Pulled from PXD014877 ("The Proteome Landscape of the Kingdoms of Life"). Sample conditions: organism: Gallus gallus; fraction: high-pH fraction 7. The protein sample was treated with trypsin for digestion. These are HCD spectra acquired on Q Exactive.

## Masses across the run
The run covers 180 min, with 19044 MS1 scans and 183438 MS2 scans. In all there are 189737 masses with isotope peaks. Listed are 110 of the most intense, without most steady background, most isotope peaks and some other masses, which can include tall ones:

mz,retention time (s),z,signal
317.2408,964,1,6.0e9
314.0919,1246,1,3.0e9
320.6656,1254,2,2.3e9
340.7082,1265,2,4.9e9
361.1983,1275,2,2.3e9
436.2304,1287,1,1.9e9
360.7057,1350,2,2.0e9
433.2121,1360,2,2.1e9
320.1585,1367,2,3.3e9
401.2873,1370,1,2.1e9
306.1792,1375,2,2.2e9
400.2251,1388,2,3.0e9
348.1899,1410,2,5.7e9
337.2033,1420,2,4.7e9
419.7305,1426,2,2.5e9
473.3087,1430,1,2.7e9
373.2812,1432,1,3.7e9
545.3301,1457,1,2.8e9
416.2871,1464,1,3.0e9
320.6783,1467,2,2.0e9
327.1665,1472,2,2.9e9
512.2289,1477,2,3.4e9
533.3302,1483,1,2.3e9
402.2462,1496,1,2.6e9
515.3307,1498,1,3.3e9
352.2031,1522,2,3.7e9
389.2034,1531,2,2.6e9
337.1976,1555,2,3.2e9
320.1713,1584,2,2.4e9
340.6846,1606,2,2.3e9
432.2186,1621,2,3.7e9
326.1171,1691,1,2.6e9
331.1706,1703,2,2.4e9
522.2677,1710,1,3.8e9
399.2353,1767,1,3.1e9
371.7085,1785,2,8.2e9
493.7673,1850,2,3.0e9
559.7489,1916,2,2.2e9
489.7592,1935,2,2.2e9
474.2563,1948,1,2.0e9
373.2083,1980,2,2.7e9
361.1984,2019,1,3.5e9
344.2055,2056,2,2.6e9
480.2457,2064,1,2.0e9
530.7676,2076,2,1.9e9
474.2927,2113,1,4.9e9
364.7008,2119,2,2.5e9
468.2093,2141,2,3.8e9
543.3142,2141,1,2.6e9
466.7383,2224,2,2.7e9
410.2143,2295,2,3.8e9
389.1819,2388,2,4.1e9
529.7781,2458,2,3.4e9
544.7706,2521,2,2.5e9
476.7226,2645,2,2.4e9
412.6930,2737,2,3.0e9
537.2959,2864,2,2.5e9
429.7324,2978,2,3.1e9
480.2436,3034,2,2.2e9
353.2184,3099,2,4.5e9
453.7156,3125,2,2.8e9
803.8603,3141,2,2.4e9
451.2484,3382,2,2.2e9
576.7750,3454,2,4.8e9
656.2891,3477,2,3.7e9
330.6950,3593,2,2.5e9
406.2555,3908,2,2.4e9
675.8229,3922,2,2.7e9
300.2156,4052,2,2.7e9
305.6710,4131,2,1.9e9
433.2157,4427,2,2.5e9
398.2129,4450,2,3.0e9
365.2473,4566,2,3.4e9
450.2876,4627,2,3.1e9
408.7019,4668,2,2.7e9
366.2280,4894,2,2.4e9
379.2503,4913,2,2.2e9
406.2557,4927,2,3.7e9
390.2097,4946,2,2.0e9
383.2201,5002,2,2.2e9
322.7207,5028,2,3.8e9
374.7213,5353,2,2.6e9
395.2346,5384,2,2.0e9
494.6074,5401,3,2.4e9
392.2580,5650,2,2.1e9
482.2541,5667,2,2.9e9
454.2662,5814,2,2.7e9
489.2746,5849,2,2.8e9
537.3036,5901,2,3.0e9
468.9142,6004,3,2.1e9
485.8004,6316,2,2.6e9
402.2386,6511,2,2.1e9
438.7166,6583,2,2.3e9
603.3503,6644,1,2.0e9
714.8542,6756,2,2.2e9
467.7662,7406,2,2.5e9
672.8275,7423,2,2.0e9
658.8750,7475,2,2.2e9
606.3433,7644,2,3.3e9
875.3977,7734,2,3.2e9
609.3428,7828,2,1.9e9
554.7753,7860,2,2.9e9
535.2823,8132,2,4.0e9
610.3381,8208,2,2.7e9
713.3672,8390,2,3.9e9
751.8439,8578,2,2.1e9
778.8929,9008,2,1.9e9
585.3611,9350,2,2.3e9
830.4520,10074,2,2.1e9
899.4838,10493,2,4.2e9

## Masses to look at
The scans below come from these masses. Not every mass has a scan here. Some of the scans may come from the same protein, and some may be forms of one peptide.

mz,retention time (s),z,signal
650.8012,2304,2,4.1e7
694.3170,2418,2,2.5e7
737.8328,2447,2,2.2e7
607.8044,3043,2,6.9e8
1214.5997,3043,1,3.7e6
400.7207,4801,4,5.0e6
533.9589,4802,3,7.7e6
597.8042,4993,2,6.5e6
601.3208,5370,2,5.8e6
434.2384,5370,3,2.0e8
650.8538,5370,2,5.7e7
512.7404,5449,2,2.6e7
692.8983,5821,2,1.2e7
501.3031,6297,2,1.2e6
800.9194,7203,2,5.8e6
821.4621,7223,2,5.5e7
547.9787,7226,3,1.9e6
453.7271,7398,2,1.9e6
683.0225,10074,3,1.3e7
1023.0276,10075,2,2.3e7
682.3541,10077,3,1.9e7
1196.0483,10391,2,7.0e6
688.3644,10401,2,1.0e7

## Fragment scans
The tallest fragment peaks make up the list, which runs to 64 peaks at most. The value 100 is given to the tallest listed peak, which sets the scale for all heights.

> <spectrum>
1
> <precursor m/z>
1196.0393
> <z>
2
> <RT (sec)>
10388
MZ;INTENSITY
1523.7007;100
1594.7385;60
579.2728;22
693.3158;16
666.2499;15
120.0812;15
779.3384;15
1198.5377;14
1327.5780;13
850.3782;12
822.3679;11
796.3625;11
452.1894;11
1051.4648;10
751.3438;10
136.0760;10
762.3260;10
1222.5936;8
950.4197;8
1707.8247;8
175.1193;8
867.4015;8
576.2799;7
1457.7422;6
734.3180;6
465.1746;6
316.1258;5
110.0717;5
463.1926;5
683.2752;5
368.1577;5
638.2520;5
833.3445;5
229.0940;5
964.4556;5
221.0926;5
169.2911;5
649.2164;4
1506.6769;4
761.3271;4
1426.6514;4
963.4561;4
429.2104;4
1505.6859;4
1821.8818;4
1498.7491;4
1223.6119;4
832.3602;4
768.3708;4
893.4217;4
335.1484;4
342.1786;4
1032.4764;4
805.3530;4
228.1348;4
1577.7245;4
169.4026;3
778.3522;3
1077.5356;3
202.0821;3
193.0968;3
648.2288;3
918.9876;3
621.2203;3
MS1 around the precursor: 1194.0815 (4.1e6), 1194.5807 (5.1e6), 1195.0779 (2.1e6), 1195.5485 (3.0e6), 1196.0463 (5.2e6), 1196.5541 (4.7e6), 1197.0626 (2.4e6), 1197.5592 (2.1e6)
Fragment matches:
175.1193: y1 +R
335.1484: y2 +C(+57.02)
579.2728: y4 +PF
693.3158: y5 +N
822.3679: y6 +E
950.4197: y7 +Q
1051.4648: y8 +T
1198.5377: y9 +F
1327.5780: y10 +E
1426.6514: y11 +V
1523.7007: y12 +P
1594.7385: y13 +A
1707.8247: y14 +I
1821.8818: y15 +N
221.0926: b2 +GY
368.1577: b3 +F
683.2752: b6 +SNN
796.3625: b7 +I
867.4015: b8 +A
964.4556: b9 +P
1505.6859: y12-H2O
1506.6769: y12-NH3
1577.7245: y13-NH3
666.2499: b6-NH3
778.3522: b7-H2O
779.3384: b7-NH3
850.3782: b8-NH3
193.0968: a2
768.3708: a7
202.0821: int. SN
228.1348: int. NI
229.0940: int. NN
316.1258: int. SNN
342.1786: int. NNI
429.2104: int. SNNI
463.1926: int. FSNN
120.0812: imm F
136.0760: imm Y
Possible identities:
1) GYFSNNIAPVEFTQENPFC(+57.02)R selected as M+1 (90%)

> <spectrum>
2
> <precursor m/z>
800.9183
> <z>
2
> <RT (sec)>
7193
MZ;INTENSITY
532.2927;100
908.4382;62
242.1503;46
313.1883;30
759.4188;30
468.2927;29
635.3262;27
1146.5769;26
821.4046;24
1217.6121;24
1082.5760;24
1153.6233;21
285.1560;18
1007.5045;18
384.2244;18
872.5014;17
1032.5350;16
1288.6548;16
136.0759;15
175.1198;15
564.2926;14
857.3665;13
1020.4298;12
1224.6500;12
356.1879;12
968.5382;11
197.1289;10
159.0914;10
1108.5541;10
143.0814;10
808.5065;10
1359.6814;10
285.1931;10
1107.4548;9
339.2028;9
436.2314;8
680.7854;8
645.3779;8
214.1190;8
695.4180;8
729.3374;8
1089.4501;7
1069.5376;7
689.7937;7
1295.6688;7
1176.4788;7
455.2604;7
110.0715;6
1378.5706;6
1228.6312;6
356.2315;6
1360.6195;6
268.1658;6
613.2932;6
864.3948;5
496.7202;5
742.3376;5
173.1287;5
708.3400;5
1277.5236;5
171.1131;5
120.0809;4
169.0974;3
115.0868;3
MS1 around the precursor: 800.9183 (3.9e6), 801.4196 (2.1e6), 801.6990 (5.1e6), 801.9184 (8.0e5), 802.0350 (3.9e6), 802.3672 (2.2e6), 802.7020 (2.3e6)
Fragment matches:
175.1198: y1 +R
532.2927: y4 +PLM(+15.99)
645.3779: y5 +I
759.4188: y6 +N
872.5014: y7 +I
1032.5350: y8 +C(+57.02)
1146.5769: y9 +N
1217.6121: y10 +A
1288.6548: y11 +A
1359.6814: y12 +A
143.0814: b2 +AA
242.1503: b3 +V
313.1883: b4 +A
384.2244: b5 +A
455.2604: b6 +A
729.3374: b8 +NC(+57.02)
1069.5376: b11 +INI
468.2927: y4-CH4SO
695.4180: y6-CH4SO
808.5065: y7-CH4SO
968.5382: y8-CH4SO
1082.5760: y9-CH4SO
1153.6233: y10-CH4SO
1224.6500: y11-CH4SO
115.0868: a2
285.1931: a4
356.2315: a5
171.1131: int. AV
214.1190: int. AAA
Possible identities:
1) AAVAAANC(+57.02)INIPLM(+15.99)R (99%)

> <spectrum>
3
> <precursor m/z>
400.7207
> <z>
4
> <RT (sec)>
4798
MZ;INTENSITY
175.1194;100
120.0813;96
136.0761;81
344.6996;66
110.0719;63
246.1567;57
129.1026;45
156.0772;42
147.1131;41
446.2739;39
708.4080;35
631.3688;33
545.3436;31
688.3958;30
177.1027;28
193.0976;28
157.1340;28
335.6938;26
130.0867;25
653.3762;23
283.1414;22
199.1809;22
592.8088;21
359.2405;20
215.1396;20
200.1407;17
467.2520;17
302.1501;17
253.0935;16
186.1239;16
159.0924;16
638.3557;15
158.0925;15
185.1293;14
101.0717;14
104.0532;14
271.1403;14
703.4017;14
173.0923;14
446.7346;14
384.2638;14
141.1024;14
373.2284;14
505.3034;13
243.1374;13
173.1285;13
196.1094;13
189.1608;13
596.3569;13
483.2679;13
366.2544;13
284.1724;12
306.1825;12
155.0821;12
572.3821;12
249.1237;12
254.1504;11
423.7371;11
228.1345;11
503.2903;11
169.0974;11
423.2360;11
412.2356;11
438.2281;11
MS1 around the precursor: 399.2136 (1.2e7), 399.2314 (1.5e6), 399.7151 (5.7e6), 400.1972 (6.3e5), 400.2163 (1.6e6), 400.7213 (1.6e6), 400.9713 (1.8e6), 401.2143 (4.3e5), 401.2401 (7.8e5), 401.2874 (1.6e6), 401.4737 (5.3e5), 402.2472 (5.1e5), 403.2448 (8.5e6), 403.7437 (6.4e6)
Fragment matches:
175.1194: y1 +R
246.1567: y2 +A
359.2405: y3 +I
446.2739: y4 +S
545.3436: y5 +V
708.4080: y6 +Y
423.2360: y7++ +H
446.7346: b7++
158.0925: y1-NH3
592.8088: y10-NH3++
283.1414: b2-NH3
438.2281: b7-NH3++
101.0717: imm Q
110.0719: imm H
136.0761: imm Y
423.7371: y7++ isotope
Possible identities:
1) (+57.02)-NKVQIDHYVSIAR (45%)
2) NK(+57.02)VQIDHYVSIAR (25%)
The fragments leave the site open.

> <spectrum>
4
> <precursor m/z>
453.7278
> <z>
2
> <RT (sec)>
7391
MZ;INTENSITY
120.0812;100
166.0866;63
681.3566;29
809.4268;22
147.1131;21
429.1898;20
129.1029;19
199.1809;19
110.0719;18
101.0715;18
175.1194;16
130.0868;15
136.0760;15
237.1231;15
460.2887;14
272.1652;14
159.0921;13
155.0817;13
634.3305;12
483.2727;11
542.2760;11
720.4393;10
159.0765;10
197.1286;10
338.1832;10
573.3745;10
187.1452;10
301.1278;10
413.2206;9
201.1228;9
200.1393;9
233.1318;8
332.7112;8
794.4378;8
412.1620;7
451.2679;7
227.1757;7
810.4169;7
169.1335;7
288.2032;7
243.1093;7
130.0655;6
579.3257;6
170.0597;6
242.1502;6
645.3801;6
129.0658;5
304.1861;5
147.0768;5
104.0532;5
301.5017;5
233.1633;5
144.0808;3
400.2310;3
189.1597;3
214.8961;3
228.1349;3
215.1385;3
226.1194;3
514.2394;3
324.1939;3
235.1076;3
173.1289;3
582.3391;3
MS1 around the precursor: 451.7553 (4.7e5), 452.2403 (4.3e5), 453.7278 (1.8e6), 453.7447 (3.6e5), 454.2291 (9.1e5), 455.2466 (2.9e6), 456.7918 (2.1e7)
Fragment matches:
166.0866: y1 +F
237.1231: y2 +A
301.1278: b2 +WN
429.1898: b3 +Q
542.2760: b4 +L
412.1620: b3-NH3
101.0715: imm Q
120.0812: imm F
159.0921: imm W
Possible identities:
1) WNQLQAF (95%)

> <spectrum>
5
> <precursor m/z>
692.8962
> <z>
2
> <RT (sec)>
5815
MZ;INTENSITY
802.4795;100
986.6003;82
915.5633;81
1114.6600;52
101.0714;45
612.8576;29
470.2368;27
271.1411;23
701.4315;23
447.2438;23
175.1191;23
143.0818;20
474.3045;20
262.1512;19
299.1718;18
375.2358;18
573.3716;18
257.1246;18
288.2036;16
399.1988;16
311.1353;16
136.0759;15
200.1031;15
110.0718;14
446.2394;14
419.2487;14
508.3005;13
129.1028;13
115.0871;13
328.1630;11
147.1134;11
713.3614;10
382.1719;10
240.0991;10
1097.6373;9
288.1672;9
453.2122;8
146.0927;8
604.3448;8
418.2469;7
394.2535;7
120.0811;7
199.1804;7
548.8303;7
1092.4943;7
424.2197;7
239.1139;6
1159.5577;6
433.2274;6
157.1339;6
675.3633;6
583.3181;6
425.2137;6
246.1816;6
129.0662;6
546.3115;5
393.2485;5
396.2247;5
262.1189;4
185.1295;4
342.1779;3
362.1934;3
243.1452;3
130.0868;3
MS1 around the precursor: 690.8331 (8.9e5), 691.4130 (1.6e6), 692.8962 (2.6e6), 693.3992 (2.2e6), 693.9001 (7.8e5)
Fragment matches:
175.1191: y1 +R
262.1512: y2 +S
375.2358: y3 +I
474.3045: y4 +V
573.3716: y5 +V
701.4315: y6 +Q
802.4795: y7 +T
915.5633: y8 +I
986.6003: y9 +A
1114.6600: y10 +Q
143.0818: b2 +AA
271.1411: b3 +Q
399.1988: b4 +Q
470.2368: b5 +A
583.3181: b6 +I
1097.6373: y10-NH3
548.8303: y10-H2O++
612.8576: y11-H2O++
382.1719: b4-NH3
453.2122: b5-NH3
115.0871: a2
243.1452: a3
157.1339: int. AI-CO
185.1295: int. AI
200.1031: int. AQ
257.1246: int. QQ
328.1630: int. AQQ
101.0714: imm Q
Possible identities:
1) AAQQAITQVVISR (99%)

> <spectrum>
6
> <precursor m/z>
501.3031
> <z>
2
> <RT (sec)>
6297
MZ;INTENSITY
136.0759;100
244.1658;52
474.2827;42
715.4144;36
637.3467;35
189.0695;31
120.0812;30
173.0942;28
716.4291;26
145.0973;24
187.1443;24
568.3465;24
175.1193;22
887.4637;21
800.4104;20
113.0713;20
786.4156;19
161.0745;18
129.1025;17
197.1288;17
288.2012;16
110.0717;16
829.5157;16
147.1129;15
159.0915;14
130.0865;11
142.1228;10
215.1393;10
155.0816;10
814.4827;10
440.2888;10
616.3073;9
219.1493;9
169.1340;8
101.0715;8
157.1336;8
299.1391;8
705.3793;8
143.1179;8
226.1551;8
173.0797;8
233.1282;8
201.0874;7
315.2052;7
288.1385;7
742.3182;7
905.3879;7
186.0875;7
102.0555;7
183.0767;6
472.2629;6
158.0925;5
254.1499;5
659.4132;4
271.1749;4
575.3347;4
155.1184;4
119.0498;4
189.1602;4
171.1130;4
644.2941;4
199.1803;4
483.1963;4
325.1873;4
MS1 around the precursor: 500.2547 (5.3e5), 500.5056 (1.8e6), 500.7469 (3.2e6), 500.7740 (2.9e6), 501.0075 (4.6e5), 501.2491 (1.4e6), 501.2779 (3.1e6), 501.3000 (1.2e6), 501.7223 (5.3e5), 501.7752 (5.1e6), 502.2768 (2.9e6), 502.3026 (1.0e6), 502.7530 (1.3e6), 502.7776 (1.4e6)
Fragment matches:
147.1129: y1 +K
659.4132: y6
716.4291: y7 +G
829.5157: y8 +L
173.0942: b2 +TA
129.1025: y1-H2O
130.0865: y1-NH3
155.0816: b2-H2O
325.1873: b4-H2O
145.0973: a2
Possible identities:
1) TALGLNALTK (80%)

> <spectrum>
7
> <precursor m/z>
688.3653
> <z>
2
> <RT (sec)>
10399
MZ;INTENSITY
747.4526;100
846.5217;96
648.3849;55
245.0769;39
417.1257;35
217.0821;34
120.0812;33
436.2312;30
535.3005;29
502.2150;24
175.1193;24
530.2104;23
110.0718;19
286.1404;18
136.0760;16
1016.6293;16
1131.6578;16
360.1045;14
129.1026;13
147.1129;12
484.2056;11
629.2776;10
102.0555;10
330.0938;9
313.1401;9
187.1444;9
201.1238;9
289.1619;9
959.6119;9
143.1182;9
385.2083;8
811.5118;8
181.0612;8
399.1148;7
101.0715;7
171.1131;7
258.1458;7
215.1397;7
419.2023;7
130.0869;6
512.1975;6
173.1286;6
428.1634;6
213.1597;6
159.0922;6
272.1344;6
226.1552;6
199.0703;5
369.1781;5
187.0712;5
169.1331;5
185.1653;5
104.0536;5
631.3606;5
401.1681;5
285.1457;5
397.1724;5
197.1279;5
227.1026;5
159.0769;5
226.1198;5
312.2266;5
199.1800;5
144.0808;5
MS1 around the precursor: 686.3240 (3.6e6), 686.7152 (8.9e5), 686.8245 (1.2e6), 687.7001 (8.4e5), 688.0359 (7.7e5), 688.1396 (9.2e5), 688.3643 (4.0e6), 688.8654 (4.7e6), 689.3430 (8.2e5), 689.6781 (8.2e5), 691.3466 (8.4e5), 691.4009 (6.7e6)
Fragment matches:
175.1193: y1 +R
289.1619: y2 +N
436.2312: y3 +F
535.3005: y4 +V
648.3849: y5 +L
747.4526: y6 +V
846.5217: y7 +V
959.6119: y8 +L
1016.6293: y9 +G
1131.6578: y10 +D
245.0769: b2 +DE
360.1045: b3 +D
417.1257: b4 +G
530.2104: b5 +L
629.2776: b6 +V
272.1344: y2-NH3
419.2023: y3-NH3
631.3606: y5-NH3
399.1148: b4-H2O
512.1975: b5-H2O
217.0821: a2
502.2150: a5
143.1182: int. GL-CO
171.1131: int. GL
185.1653: int. LV-CO
213.1597: int. LV
286.1404: int. DGL
312.2266: int. LVV
385.2083: int. DGLV
102.0555: imm E
120.0812: imm F
Possible identities:
1) DEDGLVVLVFNR (99%)

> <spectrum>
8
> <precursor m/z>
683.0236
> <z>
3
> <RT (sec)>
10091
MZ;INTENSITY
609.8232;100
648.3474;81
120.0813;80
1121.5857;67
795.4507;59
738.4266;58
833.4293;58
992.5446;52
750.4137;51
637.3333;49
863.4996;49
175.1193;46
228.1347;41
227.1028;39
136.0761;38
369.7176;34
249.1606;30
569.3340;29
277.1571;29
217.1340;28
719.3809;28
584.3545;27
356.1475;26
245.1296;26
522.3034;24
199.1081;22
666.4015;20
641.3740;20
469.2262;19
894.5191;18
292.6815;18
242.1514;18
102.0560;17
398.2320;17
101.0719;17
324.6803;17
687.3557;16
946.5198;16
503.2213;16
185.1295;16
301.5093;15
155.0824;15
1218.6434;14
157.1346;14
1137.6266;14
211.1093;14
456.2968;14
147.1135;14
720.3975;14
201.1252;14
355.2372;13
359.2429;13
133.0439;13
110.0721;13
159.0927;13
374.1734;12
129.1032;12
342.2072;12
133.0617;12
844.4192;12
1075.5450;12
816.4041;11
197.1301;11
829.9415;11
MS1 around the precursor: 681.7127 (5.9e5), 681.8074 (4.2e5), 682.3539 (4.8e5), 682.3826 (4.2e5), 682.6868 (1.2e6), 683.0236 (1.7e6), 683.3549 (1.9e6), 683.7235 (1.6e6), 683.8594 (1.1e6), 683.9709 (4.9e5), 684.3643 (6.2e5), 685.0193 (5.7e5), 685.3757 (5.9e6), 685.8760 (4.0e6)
Fragment matches:
175.1193: y1 +R
648.3474: y5
324.6803: y5++
719.3809: y6 +A
833.4293: y7 +N
946.5198: y8 +L
1075.5450: y9 +E
228.1347: b2 +VQ
569.3340: b5 +LDI
816.4041: y7-NH3
844.4192: y14-NH3++
211.1093: b2-NH3
355.2372: int. IIQ
101.0719: imm Q
102.0560: imm E
120.0813: imm F
133.0439: imm C(cam)
Possible identities:
1) VQLDIIQC(+57.02)ELNAPTQFR selected as M+2 (99%)

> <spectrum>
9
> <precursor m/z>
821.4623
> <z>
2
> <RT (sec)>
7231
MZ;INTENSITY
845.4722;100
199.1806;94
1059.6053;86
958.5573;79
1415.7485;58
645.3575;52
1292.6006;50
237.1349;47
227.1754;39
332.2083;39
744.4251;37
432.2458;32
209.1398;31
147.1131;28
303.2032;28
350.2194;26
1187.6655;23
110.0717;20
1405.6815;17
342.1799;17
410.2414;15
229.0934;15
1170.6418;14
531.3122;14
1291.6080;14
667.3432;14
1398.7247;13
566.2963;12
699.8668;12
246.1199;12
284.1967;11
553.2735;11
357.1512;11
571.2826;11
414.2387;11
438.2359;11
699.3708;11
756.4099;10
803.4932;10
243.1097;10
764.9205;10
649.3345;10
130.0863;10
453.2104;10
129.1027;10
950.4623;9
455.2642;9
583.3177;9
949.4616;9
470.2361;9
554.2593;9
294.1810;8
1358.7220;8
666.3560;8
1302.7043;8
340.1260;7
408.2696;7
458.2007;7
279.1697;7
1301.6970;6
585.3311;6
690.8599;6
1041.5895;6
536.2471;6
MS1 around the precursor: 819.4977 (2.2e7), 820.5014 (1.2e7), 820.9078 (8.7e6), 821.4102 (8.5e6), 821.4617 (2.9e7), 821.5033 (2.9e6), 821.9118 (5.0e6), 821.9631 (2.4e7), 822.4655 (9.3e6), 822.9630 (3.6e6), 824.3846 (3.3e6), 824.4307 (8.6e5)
Fragment matches:
147.1131: y1 +K
303.2032: y3 +GV
432.2458: y4 +E
531.3122: y5 +V
645.3575: y6 +N
744.4251: y7 +V
845.4722: y8 +T
958.5573: y9 +L
1059.6053: y10 +T
1187.6655: y11 +Q
1301.6970: y12 +N
1358.7220: y13 +G
1415.7485: y14 +G
764.9205: y15++ +L
227.1754: b2 +IL
284.1967: b3 +G
455.2642: b5 +GN
583.3177: b6 +Q
129.1027: y1-H2O
130.0863: y1-NH3
414.2387: y4-H2O
1041.5895: y10-H2O
1170.6418: y11-NH3
585.3311: y11-H2O++
1398.7247: y14-NH3
699.3708: y14-H2O++
699.8668: y14-NH3++
756.4099: y15-NH3++
438.2359: b5-NH3
566.2963: b6-NH3
666.3560: b7-H2O
667.3432: b7-NH3
199.1806: a2
229.0934: int. GGN
243.1097: int. NQ
342.1799: int. LGGN
357.1512: int. GGNQ
1302.7043: y12 isotope
Possible identities:
1) ILGGNQTLTVNVEGVK (99%)

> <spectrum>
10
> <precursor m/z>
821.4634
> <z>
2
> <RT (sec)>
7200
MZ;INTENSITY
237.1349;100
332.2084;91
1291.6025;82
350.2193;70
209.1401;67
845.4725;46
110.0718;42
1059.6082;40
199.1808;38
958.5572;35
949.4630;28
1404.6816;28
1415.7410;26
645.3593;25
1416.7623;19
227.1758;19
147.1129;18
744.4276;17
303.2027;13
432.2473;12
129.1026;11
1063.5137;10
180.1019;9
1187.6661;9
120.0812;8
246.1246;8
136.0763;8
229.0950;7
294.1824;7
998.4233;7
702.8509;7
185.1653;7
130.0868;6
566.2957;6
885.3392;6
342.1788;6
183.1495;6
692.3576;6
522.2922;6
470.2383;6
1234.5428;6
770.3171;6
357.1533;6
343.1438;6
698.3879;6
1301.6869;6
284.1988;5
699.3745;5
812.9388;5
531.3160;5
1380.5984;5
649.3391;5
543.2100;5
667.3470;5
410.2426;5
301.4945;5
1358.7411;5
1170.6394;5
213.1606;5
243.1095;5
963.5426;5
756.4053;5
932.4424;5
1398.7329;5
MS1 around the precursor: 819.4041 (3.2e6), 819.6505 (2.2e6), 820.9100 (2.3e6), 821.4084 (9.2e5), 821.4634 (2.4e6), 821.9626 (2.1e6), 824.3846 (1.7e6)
Same precursor as scan 9. The peaks in common include scan 9's y6, y7, y8, y9, y10, y11, y13 and y14.
Fragment matches:
147.1129: y1 +K
303.2027: y3 +GV
432.2473: y4 +E
531.3160: y5 +V
645.3593: y6 +N
744.4276: y7 +V
845.4725: y8 +T
958.5572: y9 +L
1059.6082: y10 +T
1187.6661: y11 +Q
1358.7411: y13 +GN
1415.7410: y14 +G
227.1758: b2 +IL
284.1988: b3 +G
129.1026: y1-H2O
130.0868: y1-NH3
1170.6394: y11-NH3
1398.7329: y14-NH3
699.3745: y14-H2O++
756.4053: y15-NH3++
566.2957: b6-NH3
667.3470: b7-NH3
199.1808: a2
229.0950: int. GGN
342.1788: int. LGGN
357.1533: int. GGNQ
Possible identities:
1) ILGGNQTLTVNVEGVK (99%)
Further peaks fit a co-eluting peptide: HVIPMNPNTDDLFK (2+), giving b2 237.1349, y2 294.1824, b3 350.2193, y4 522.2922, b6 692.3576, y8 949.4630, y9 1063.5137, y11 1291.6025, y12 1404.6816

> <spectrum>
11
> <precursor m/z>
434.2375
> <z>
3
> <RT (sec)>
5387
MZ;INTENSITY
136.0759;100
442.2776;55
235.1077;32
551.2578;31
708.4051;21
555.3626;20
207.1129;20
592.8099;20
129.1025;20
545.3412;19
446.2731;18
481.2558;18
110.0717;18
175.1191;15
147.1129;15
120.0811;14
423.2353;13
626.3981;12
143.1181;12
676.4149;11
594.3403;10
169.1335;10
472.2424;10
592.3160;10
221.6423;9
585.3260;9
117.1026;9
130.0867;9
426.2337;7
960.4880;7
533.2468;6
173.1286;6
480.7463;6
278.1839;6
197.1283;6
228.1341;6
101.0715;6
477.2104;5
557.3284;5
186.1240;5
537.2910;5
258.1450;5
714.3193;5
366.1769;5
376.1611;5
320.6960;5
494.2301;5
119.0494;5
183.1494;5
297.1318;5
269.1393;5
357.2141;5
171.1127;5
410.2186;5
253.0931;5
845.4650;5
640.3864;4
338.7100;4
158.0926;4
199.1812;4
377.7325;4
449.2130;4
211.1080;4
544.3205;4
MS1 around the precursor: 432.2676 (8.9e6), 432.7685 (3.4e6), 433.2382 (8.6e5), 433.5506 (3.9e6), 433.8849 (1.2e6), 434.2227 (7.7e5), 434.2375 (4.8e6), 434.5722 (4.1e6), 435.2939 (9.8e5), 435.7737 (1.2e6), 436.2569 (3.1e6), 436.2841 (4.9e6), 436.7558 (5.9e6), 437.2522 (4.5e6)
Fragment matches:
175.1191: y1 +R
446.2731: y4 +SIA
545.3412: y5 +V
708.4051: y6 +Y
845.4650: y7 +H
423.2353: y7++
960.4880: y8 +D
480.7463: y8++
537.2910: y9++ +I
228.1341: b2 +VQ
158.0926: y1-NH3
592.3160: y10-H2O++
592.8099: y10-NH3++
211.1080: b2-NH3
366.1769: int. IDH
101.0715: imm Q
110.0717: imm H
136.0759: imm Y
Possible identities:
1) VQIDHYVSIAR (99%)

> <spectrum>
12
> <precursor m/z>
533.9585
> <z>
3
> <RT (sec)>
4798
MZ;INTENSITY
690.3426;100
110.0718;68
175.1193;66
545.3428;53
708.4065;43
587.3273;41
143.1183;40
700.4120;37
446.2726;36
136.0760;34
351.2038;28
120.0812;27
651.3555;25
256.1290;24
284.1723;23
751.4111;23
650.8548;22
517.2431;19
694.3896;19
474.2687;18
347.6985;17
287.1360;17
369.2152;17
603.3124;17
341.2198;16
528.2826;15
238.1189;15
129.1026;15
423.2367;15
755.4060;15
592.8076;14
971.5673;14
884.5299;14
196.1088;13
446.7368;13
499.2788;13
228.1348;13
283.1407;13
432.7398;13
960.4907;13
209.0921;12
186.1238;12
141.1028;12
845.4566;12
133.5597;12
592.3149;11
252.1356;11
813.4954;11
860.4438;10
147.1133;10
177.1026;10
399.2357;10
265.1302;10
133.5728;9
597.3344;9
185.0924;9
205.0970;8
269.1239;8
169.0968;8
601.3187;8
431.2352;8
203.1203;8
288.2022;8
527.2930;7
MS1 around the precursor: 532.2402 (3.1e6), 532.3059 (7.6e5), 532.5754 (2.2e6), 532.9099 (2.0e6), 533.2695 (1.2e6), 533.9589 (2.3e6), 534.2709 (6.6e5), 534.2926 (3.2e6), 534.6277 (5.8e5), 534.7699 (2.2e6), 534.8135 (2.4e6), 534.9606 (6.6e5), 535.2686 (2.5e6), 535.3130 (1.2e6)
Against scan 11, the neutral mass is about 299.16 Da heavier. The peaks in common include that scan's y1, y4, y5, y6, y7, y7++ and y8. Moved by the same mass: that scan's b2 to 527.2930 (b4 here).
Fragment matches:
175.1193: y1 +R
446.2726: y4 +SIA
545.3428: y5 +V
708.4065: y6 +Y
845.4566: y7 +H
423.2367: y7++
960.4907: y8 +D
601.3187: y10++ +QI
650.8548: y11++ +V
399.2357: b3 +NK(+57.02)V
527.2930: b4 +Q
755.4060: b6 +ID
446.7368: b7++ +H
592.3149: y10-H2O++
592.8076: y10-NH3++
283.1407: b2-NH3
528.2826: precursor-NH3+++
341.2198: int. VQI
110.0718: imm H
136.0760: imm Y
651.3555: y11++ isotope
Possible identities:
1) NK(+57.02)VQIDHYVSIAR (65%)
2) (+57.02)-NKVQIDHYVSIAR (5%)
The fragments leave the site open.

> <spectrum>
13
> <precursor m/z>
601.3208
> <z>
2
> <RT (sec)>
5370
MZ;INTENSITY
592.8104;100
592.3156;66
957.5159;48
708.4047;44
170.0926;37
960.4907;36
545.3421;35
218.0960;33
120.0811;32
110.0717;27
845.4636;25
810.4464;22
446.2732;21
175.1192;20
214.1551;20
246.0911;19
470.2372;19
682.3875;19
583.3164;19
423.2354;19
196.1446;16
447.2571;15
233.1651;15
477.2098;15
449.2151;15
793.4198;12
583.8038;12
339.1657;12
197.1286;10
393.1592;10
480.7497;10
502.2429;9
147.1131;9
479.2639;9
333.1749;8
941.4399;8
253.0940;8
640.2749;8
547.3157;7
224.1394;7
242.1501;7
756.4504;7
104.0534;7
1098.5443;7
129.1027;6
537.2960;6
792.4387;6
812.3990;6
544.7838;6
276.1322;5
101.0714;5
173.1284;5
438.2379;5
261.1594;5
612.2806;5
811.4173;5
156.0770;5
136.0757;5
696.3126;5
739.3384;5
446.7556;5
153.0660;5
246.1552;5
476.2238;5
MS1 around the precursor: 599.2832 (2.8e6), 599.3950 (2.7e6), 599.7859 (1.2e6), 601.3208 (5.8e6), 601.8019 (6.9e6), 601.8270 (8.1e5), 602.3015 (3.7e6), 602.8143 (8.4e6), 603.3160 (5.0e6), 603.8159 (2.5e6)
Against scan 11, this peptide measures about 99.06 Da lighter. Shared peaks include that scan's y4, y5, y6, y7, y7++, y8, y8++ and y9++.
Fragment matches:
175.1192: y1 +R
246.1552: y2 +A
446.2732: y4 +SI
545.3421: y5 +V
708.4047: y6 +Y
845.4636: y7 +H
423.2354: y7++
960.4907: y8 +D
480.7497: y8++
537.2960: y9++ +I
242.1501: b2 +QI
224.1394: b2-H2O
339.1657: b3-H2O
476.2238: b4-H2O
477.2098: b4-NH3
640.2749: b5-NH3
739.3384: b6-NH3
470.2372: b8-NH3++
101.0714: a1
214.1551: a2
592.3156: precursor-H2O++
592.8104: precursor-NH3++
253.0940: int. DH
110.0717: imm H
136.0757: imm Y
Possible identities:
1) QIDHYVSIAR (99%)

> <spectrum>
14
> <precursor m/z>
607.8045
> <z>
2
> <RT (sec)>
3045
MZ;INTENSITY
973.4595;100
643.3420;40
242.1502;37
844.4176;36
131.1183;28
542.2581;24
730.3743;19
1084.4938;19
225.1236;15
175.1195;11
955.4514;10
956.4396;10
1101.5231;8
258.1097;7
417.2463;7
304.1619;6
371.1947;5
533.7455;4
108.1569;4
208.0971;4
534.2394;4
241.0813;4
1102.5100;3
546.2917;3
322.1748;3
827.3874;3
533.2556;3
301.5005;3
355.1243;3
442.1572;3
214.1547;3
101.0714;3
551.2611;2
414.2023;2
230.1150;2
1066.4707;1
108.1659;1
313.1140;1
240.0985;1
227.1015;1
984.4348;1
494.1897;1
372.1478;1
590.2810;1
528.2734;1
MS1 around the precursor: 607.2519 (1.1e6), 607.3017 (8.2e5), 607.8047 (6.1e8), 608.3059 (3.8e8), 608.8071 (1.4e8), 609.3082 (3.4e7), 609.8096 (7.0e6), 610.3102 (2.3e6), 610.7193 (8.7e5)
Fragment matches:
175.1195: y1 +R
304.1619: y2 +E
417.2463: y3 +L
546.2917: y4 +E
643.3420: y5 +P
322.1748: y5++
730.3743: y6 +S
844.4176: y7 +N
973.4595: y8 +E
1101.5231: y9 +Q
551.2611: y9++
242.1502: b2 +IQ
371.1947: b3 +E
528.2734: y4-H2O
827.3874: y7-NH3
414.2023: y7-NH3++
955.4514: y8-H2O
956.4396: y8-NH3
1084.4938: y9-NH3
542.2581: y9-H2O++
225.1236: b2-NH3
214.1547: a2
227.1015: int. PE
230.1150: int. QE-CO
240.0985: int. QE-H2O
258.1097: int. QE
101.0714: imm Q
Possible identities:
1) IQENSPELER (99%)

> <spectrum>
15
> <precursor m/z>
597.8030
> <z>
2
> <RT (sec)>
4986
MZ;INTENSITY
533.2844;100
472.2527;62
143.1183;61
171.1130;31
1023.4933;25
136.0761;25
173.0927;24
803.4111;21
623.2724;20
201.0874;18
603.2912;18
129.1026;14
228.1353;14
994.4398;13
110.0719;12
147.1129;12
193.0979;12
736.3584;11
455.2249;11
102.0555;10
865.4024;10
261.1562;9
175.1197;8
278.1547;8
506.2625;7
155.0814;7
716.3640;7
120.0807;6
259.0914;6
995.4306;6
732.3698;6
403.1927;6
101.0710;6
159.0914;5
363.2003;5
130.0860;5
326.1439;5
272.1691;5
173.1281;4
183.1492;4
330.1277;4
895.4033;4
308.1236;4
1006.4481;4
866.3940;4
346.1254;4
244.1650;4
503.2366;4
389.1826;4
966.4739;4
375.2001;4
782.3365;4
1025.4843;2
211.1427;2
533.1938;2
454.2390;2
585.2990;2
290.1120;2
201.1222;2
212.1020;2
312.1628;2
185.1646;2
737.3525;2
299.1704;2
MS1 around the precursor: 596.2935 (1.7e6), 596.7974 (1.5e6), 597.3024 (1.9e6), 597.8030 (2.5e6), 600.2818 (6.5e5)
Fragment matches:
147.1129: y1 +K
261.1562: y2 +N
375.2001: y3 +N
472.2527: y4 +P
603.2912: y5 +M
803.4111: y7 +SL
966.4739: y8 +Y
1023.4933: y9 +G
171.1130: b2 +AV
228.1353: b3 +G
129.1026: y1-H2O
130.0860: y1-NH3
454.2390: y4-H2O
455.2249: y4-NH3
143.1183: a2
173.1281: int. SL-CO
201.1222: int. SL
212.1020: int. PN
290.1120: int. GYS-H2O
308.1236: int. GYS
326.1439: int. PNN
136.0761: imm Y
Possible identities:
1) AVGYSLMPNNK selected as M+1 (99%)

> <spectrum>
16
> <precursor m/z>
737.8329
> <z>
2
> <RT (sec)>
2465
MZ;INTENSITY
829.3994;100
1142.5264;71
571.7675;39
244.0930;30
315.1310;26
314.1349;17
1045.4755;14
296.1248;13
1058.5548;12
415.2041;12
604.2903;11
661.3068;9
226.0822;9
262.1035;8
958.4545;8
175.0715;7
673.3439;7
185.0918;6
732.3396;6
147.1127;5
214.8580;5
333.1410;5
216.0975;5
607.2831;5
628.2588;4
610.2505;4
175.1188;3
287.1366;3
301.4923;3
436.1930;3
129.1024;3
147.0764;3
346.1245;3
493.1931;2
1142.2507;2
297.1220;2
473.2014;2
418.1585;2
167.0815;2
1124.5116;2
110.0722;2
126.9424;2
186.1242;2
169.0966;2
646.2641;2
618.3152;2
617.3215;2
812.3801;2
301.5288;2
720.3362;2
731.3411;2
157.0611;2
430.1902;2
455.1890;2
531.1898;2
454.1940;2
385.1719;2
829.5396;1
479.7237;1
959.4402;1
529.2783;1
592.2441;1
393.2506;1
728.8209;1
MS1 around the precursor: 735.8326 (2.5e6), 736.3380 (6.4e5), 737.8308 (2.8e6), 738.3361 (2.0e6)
Fragment matches:
175.1188: y1 +R
436.1930: y3 +C(+57.02)T
604.2903: y5 +PA
661.3068: y6 +G
732.3396: y7 +A
829.3994: y8 +P
415.2041: y8++
958.4545: y9 +E
479.7237: y9++
1045.4755: y10 +S
1142.5264: y11 +P
571.7675: y11++
607.2831: y12++ +A
175.0715: b2 +SS
262.1035: b3 +S
333.1410: b4 +A
430.1902: b5 +P
646.2641: b7 +SE
812.3801: y8-NH3
1124.5116: y11-H2O
157.0611: b2-H2O
244.0930: b3-H2O
315.1310: b4-H2O
628.2588: b7-H2O
147.0764: a2
728.8209: precursor-H2O++
167.0815: int. PS-H2O
169.0966: int. AP
185.0918: int. PS
296.1248: int. PSE-H2O
314.1349: int. PSE
385.1719: int. APSE
Possible identities:
1) SSSAPSEPAGPAC(+57.02)TR (99%)

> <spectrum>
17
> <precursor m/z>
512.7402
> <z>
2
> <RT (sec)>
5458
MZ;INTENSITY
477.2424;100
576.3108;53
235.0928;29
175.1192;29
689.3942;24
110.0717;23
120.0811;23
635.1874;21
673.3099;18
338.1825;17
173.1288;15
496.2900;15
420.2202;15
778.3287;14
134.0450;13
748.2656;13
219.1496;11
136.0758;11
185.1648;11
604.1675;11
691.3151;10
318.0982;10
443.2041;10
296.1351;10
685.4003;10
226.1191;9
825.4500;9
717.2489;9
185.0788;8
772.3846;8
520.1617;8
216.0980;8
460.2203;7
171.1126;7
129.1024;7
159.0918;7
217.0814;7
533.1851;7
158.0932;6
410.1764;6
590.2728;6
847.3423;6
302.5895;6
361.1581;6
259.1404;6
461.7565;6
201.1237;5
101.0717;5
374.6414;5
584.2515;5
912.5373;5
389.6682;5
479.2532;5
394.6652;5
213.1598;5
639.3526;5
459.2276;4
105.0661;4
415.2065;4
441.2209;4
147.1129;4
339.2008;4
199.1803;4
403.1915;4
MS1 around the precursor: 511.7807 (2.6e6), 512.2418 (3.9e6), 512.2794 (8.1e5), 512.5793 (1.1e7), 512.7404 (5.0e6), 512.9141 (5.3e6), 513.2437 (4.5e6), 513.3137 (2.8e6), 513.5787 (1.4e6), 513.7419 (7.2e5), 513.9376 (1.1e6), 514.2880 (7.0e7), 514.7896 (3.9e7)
Fragment matches:
134.0450: y1 +D
235.0928: y2 +T
296.1351: b3 +ASH
443.2041: b4 +F
590.2728: b5 +F
691.3151: b6 +T
217.0814: y2-H2O
673.3099: b6-H2O
772.3846: b7-H2O
415.2065: a4
110.0717: imm H
120.0811: imm F
Possible identities:
1) ASHFFTVTD (99%)

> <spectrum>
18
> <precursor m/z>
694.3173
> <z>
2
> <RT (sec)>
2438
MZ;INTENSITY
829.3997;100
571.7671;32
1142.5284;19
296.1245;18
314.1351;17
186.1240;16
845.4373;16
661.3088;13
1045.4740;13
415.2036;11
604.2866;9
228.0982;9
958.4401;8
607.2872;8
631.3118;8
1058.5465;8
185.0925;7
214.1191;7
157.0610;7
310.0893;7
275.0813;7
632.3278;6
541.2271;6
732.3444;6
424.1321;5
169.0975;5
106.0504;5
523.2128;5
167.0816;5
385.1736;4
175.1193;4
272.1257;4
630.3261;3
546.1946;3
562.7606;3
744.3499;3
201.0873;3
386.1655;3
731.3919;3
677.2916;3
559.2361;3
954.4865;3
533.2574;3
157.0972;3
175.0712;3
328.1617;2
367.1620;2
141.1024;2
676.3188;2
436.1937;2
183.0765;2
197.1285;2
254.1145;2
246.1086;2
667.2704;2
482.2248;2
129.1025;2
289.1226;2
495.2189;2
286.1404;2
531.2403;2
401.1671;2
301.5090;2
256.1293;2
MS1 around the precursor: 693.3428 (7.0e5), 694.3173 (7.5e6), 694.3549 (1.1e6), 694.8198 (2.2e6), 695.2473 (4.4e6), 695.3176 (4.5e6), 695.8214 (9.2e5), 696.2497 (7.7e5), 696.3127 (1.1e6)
Relative to scan 16, the neutral mass is about 87.03 Da lighter. Shared peaks include that scan's y7, y8, y8++, y9, y10, y11, y11++ and y12++. Moved by the same mass: that scan's b4 to 246.1086 (b3 here), b7 to 559.2361 (b6 here).
Fragment matches:
175.1193: y1 +R
436.1937: y3 +C(+57.02)T
604.2866: y5 +PA
661.3088: y6 +G
732.3444: y7 +A
829.3997: y8 +P
415.2036: y8++
958.4401: y9 +E
1045.4740: y10 +S
1142.5284: y11 +P
571.7671: y11++
607.2872: y12++ +A
175.0712: b2 +SS
246.1086: b3 +A
559.2361: b6 +PSE
562.7606: y11-H2O++
157.0610: b2-H2O
228.0982: b3-H2O
541.2271: b6-H2O
531.2403: a6
141.1024: int. AP-CO
157.0972: int. PS-CO
167.0816: int. PS-H2O
169.0975: int. AP
185.0925: int. PS
256.1293: int. SAP
296.1245: int. PSE-H2O
314.1351: int. PSE
385.1736: int. APSE
482.2248: int. PSEPA
Possible identities:
1) SSAPSEPAGPAC(+57.02)TR (99%)

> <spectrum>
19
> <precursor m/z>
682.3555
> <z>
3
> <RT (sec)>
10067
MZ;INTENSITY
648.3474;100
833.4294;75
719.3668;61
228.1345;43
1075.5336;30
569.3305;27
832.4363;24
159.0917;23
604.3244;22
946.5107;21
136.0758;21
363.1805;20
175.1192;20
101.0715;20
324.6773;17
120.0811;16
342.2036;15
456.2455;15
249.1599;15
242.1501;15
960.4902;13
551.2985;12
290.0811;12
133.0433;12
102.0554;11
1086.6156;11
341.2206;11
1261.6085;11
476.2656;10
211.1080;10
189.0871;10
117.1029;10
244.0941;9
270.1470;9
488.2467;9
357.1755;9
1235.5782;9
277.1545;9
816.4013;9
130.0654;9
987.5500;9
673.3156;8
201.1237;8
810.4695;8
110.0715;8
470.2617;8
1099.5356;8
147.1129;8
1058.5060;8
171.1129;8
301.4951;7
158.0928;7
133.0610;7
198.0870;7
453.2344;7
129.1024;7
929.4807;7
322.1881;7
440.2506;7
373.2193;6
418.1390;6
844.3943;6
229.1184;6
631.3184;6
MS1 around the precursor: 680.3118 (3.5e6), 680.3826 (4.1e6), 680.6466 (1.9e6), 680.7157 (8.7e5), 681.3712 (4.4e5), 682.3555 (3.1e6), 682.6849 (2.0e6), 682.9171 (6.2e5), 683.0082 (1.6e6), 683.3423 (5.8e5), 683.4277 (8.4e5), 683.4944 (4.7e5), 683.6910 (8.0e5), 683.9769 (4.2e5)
Fragment matches:
175.1192: y1 +R
322.1881: y2 +F
551.2985: y4 +TQ
648.3474: y5 +P
324.6773: y5++
833.4294: y7 +NA
946.5107: y8 +L
1235.5782: y10 +C(+57.02)E
228.1345: b2 +VQ
341.2206: b3 +L
456.2455: b4 +D
569.3305: b5 +I
810.4695: b7 +IQ
158.0928: y1-NH3
631.3184: y5-NH3
816.4013: y7-NH3
929.4807: y8-NH3
673.3156: y11-H2O++
211.1080: b2-NH3
201.1237: int. LD-CO
229.1184: int. LD
242.1501: int. QL
270.1470: int. APT
290.0811: int. C(+57.02)E
342.2036: int. LDI
357.1755: int. QLD
418.1390: int. QC(+57.02)E
470.2617: int. QLDI
101.0715: imm Q
102.0554: imm E
120.0811: imm F
133.0433: imm C(cam)
Possible identities:
1) VQLDIIQC(+57.02)ELNAPTQFR (99%)

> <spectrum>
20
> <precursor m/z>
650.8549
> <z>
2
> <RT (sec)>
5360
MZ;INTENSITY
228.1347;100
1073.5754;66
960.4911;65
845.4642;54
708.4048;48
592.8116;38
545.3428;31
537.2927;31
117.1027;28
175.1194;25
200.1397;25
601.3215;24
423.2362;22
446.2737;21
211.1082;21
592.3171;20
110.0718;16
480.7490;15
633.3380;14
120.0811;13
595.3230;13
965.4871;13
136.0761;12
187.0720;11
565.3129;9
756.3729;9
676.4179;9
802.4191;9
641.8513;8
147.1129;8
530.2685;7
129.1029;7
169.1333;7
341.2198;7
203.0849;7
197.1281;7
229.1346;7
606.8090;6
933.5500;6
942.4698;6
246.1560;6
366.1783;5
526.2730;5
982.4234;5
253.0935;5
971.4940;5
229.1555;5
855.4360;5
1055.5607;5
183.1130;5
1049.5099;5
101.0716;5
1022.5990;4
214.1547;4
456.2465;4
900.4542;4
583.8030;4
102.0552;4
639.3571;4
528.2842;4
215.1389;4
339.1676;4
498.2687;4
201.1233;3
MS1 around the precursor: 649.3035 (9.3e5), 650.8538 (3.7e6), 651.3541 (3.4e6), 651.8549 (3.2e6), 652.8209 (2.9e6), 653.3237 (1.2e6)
Same neutral mass as scan 11, in a different charge state and at about the same time. Shared peaks include scan 11's y4, y5, y6, y7, y7++, y8, y8++ and y9++.
Fragment matches:
175.1194: y1 +R
246.1560: y2 +A
446.2737: y4 +SI
545.3428: y5 +V
708.4048: y6 +Y
845.4642: y7 +H
423.2362: y7++
960.4911: y8 +D
480.7490: y8++
1073.5754: y9 +I
537.2927: y9++
601.3215: y10++ +Q
228.1347: b2 +VQ
341.2198: b3 +I
456.2465: b4 +D
756.3729: b6 +HY
855.4360: b7 +V
942.4698: b8 +S
1055.5607: b9 +I
528.2842: b9++
592.3171: y10-H2O++
592.8116: y10-NH3++
211.1082: b2-NH3
200.1397: a2
641.8513: precursor-H2O++
183.1130: int. SI-H2O
201.1233: int. SI
253.0935: int. DH
366.1783: int. IDH
101.0716: imm Q
110.0718: imm H
136.0761: imm Y
Possible identities:
1) VQIDHYVSIAR (99%)

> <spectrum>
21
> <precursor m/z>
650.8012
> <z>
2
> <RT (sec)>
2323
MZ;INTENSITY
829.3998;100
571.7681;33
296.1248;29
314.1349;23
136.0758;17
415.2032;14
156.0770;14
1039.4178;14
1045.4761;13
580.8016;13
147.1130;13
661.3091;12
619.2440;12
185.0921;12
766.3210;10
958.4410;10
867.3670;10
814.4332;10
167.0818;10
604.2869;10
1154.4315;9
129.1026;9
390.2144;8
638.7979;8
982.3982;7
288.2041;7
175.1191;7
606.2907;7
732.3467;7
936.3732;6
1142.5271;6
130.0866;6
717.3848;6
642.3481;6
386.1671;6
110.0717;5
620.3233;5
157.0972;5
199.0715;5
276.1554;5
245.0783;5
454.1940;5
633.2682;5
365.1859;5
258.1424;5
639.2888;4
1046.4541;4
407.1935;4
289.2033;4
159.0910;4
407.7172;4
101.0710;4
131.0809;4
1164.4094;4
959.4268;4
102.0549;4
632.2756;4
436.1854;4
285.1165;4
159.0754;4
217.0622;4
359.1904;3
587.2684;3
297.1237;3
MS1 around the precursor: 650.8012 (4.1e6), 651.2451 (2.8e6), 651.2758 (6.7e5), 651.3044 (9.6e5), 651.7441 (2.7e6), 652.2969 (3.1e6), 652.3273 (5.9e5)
Compared with scan 18, the neutral mass is about 87.03 Da lighter. Shared peaks include scan 18's y6, y7, y8, y8++, y9, y10, y11 and y11++. Shifted by that mass: scan 18's b3 to 159.0754 (b2 here).
Fragment matches:
175.1191: y1 +R
604.2869: y5
661.3091: y6 +G
732.3467: y7 +A
829.3998: y8 +P
415.2032: y8++
958.4410: y9 +E
1045.4761: y10 +S
1142.5271: y11 +P
571.7681: y11++
159.0754: b2 +SA
454.1940: b5-H2O
131.0809: a2
296.1248: int. PSE-H2O
314.1349: int. PSE
102.0549: imm E
Possible identities:
1) SAPSEPAGPAC(+57.02)TR (99%)

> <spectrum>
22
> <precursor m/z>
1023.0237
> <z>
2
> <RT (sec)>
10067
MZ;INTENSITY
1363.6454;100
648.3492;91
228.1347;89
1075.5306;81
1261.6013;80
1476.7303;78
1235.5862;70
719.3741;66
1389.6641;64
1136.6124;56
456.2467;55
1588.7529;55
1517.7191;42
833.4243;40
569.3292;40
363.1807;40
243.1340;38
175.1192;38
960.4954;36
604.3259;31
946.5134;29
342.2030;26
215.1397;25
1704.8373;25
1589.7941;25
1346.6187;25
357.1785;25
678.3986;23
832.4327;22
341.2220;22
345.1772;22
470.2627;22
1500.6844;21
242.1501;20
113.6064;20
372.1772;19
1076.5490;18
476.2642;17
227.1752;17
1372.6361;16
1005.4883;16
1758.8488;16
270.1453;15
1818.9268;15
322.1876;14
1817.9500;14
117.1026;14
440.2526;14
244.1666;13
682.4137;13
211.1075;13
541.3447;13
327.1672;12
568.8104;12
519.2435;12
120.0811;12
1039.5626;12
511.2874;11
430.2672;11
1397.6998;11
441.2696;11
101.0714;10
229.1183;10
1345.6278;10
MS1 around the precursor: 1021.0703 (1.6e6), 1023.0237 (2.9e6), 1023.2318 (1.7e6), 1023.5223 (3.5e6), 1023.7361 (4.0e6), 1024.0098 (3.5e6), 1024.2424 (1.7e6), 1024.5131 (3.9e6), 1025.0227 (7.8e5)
The same neutral mass as scan 19, at another charge and at about the same time. Recurring here: scan 19's b4, b5, y1, y2, y5, y7, y8 and y10.
Fragment matches:
175.1192: y1 +R
322.1876: y2 +F
648.3492: y5 +PTQ
833.4243: y7 +NA
946.5134: y8 +L
1235.5862: y10 +C(+57.02)E
1363.6454: y11 +Q
1476.7303: y12 +I
1704.8373: y14 +DI
228.1347: b2 +VQ
341.2220: b3 +L
456.2467: b4 +D
569.3292: b5 +I
682.4137: b6 +I
1397.6998: b12
1345.6278: y11-H2O
1346.6187: y11-NH3
211.1075: b2-NH3
215.1397: int. EL-CO
227.1752: int. II
229.1183: int. LD
242.1501: int. QL
243.1340: int. EL
270.1453: int. APT
327.1672: int. PTQ
342.2030: int. LDI
357.1785: int. QLD
470.2627: int. QLDI
101.0714: imm Q
120.0811: imm F
Possible identities:
1) VQLDIIQC(+57.02)ELNAPTQFR (99%)

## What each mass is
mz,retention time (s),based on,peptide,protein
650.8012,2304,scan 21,SAPSEPAGPAC(+57.02)TR,RTN3
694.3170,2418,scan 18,SSAPSEPAGPAC(+57.02)TR,RTN3
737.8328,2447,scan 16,SSSAPSEPAGPAC(+57.02)TR,RTN3
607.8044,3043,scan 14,IQENSPELER,SFXN1
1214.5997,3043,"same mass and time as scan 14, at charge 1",IQENSPELER,SFXN1
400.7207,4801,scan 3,(+57.02)-NKVQIDHYVSIAR (only a guess),"RTN3, if the peptide is right"
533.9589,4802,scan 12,NK(+57.02)VQIDHYVSIAR (uncertain),"RTN3, if the peptide is right"
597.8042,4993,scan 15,AVGYSLMPNNK selected as M+1,NUP54
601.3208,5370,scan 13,QIDHYVSIAR,RTN3
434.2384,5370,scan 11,VQIDHYVSIAR,RTN3
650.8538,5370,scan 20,VQIDHYVSIAR,RTN3
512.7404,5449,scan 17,ASHFFTVTD,SFXN1
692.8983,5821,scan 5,AAQQAITQVVISR,SFXN1
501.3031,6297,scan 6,TALGLNALTK (uncertain),"SFXN1, if the peptide is right"
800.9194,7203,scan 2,AAVAAANC(+57.02)INIPLM(+15.99)R,SFXN1 (or a close relative)
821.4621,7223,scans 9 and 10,ILGGNQTLTVNVEGVK,NUP54
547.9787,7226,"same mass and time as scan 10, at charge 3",ILGGNQTLTVNVEGVK,NUP54
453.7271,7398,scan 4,WNQLQAF,NUP54
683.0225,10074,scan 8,VQLDIIQC(+57.02)ELNAPTQFR selected as M+2,NUP54
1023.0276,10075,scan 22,VQLDIIQC(+57.02)ELNAPTQFR,NUP54
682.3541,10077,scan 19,VQLDIIQC(+57.02)ELNAPTQFR,NUP54
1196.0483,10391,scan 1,GYFSNNIAPVEFTQENPFC(+57.02)R selected as M+1,NUP54
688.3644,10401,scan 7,DEDGLVVLVFNR,NUP54

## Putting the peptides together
- Scans 1, 4, 7, 8, 9, 10, 15, 19 and 22: 6 peptides of 54 kDa nucleoporin (NUP54, F1NZ34). These scans cover residues 191-197, 203-222, 225-247, 266-281 and 462-478 of its 557 residues.
- Scans 2, 5, 14 and 17: 4 peptides of Sidoreflexin (SFXN1, A0A8V0YEH8). These scans cover residues 67-75, 225-239, 263-275 and 348-357 of its 364 residues. 1 of the peptides could also come from a close relative. Scan 6 may belong here too.
- Scans 11, 13, 16, 18, 20 and 21: 5 peptides of Reticulon (RTN3, Q6IFY8). These scans cover residues 13-27 and 190-200 of its 202 residues. Scans 3 and 12 may belong here too.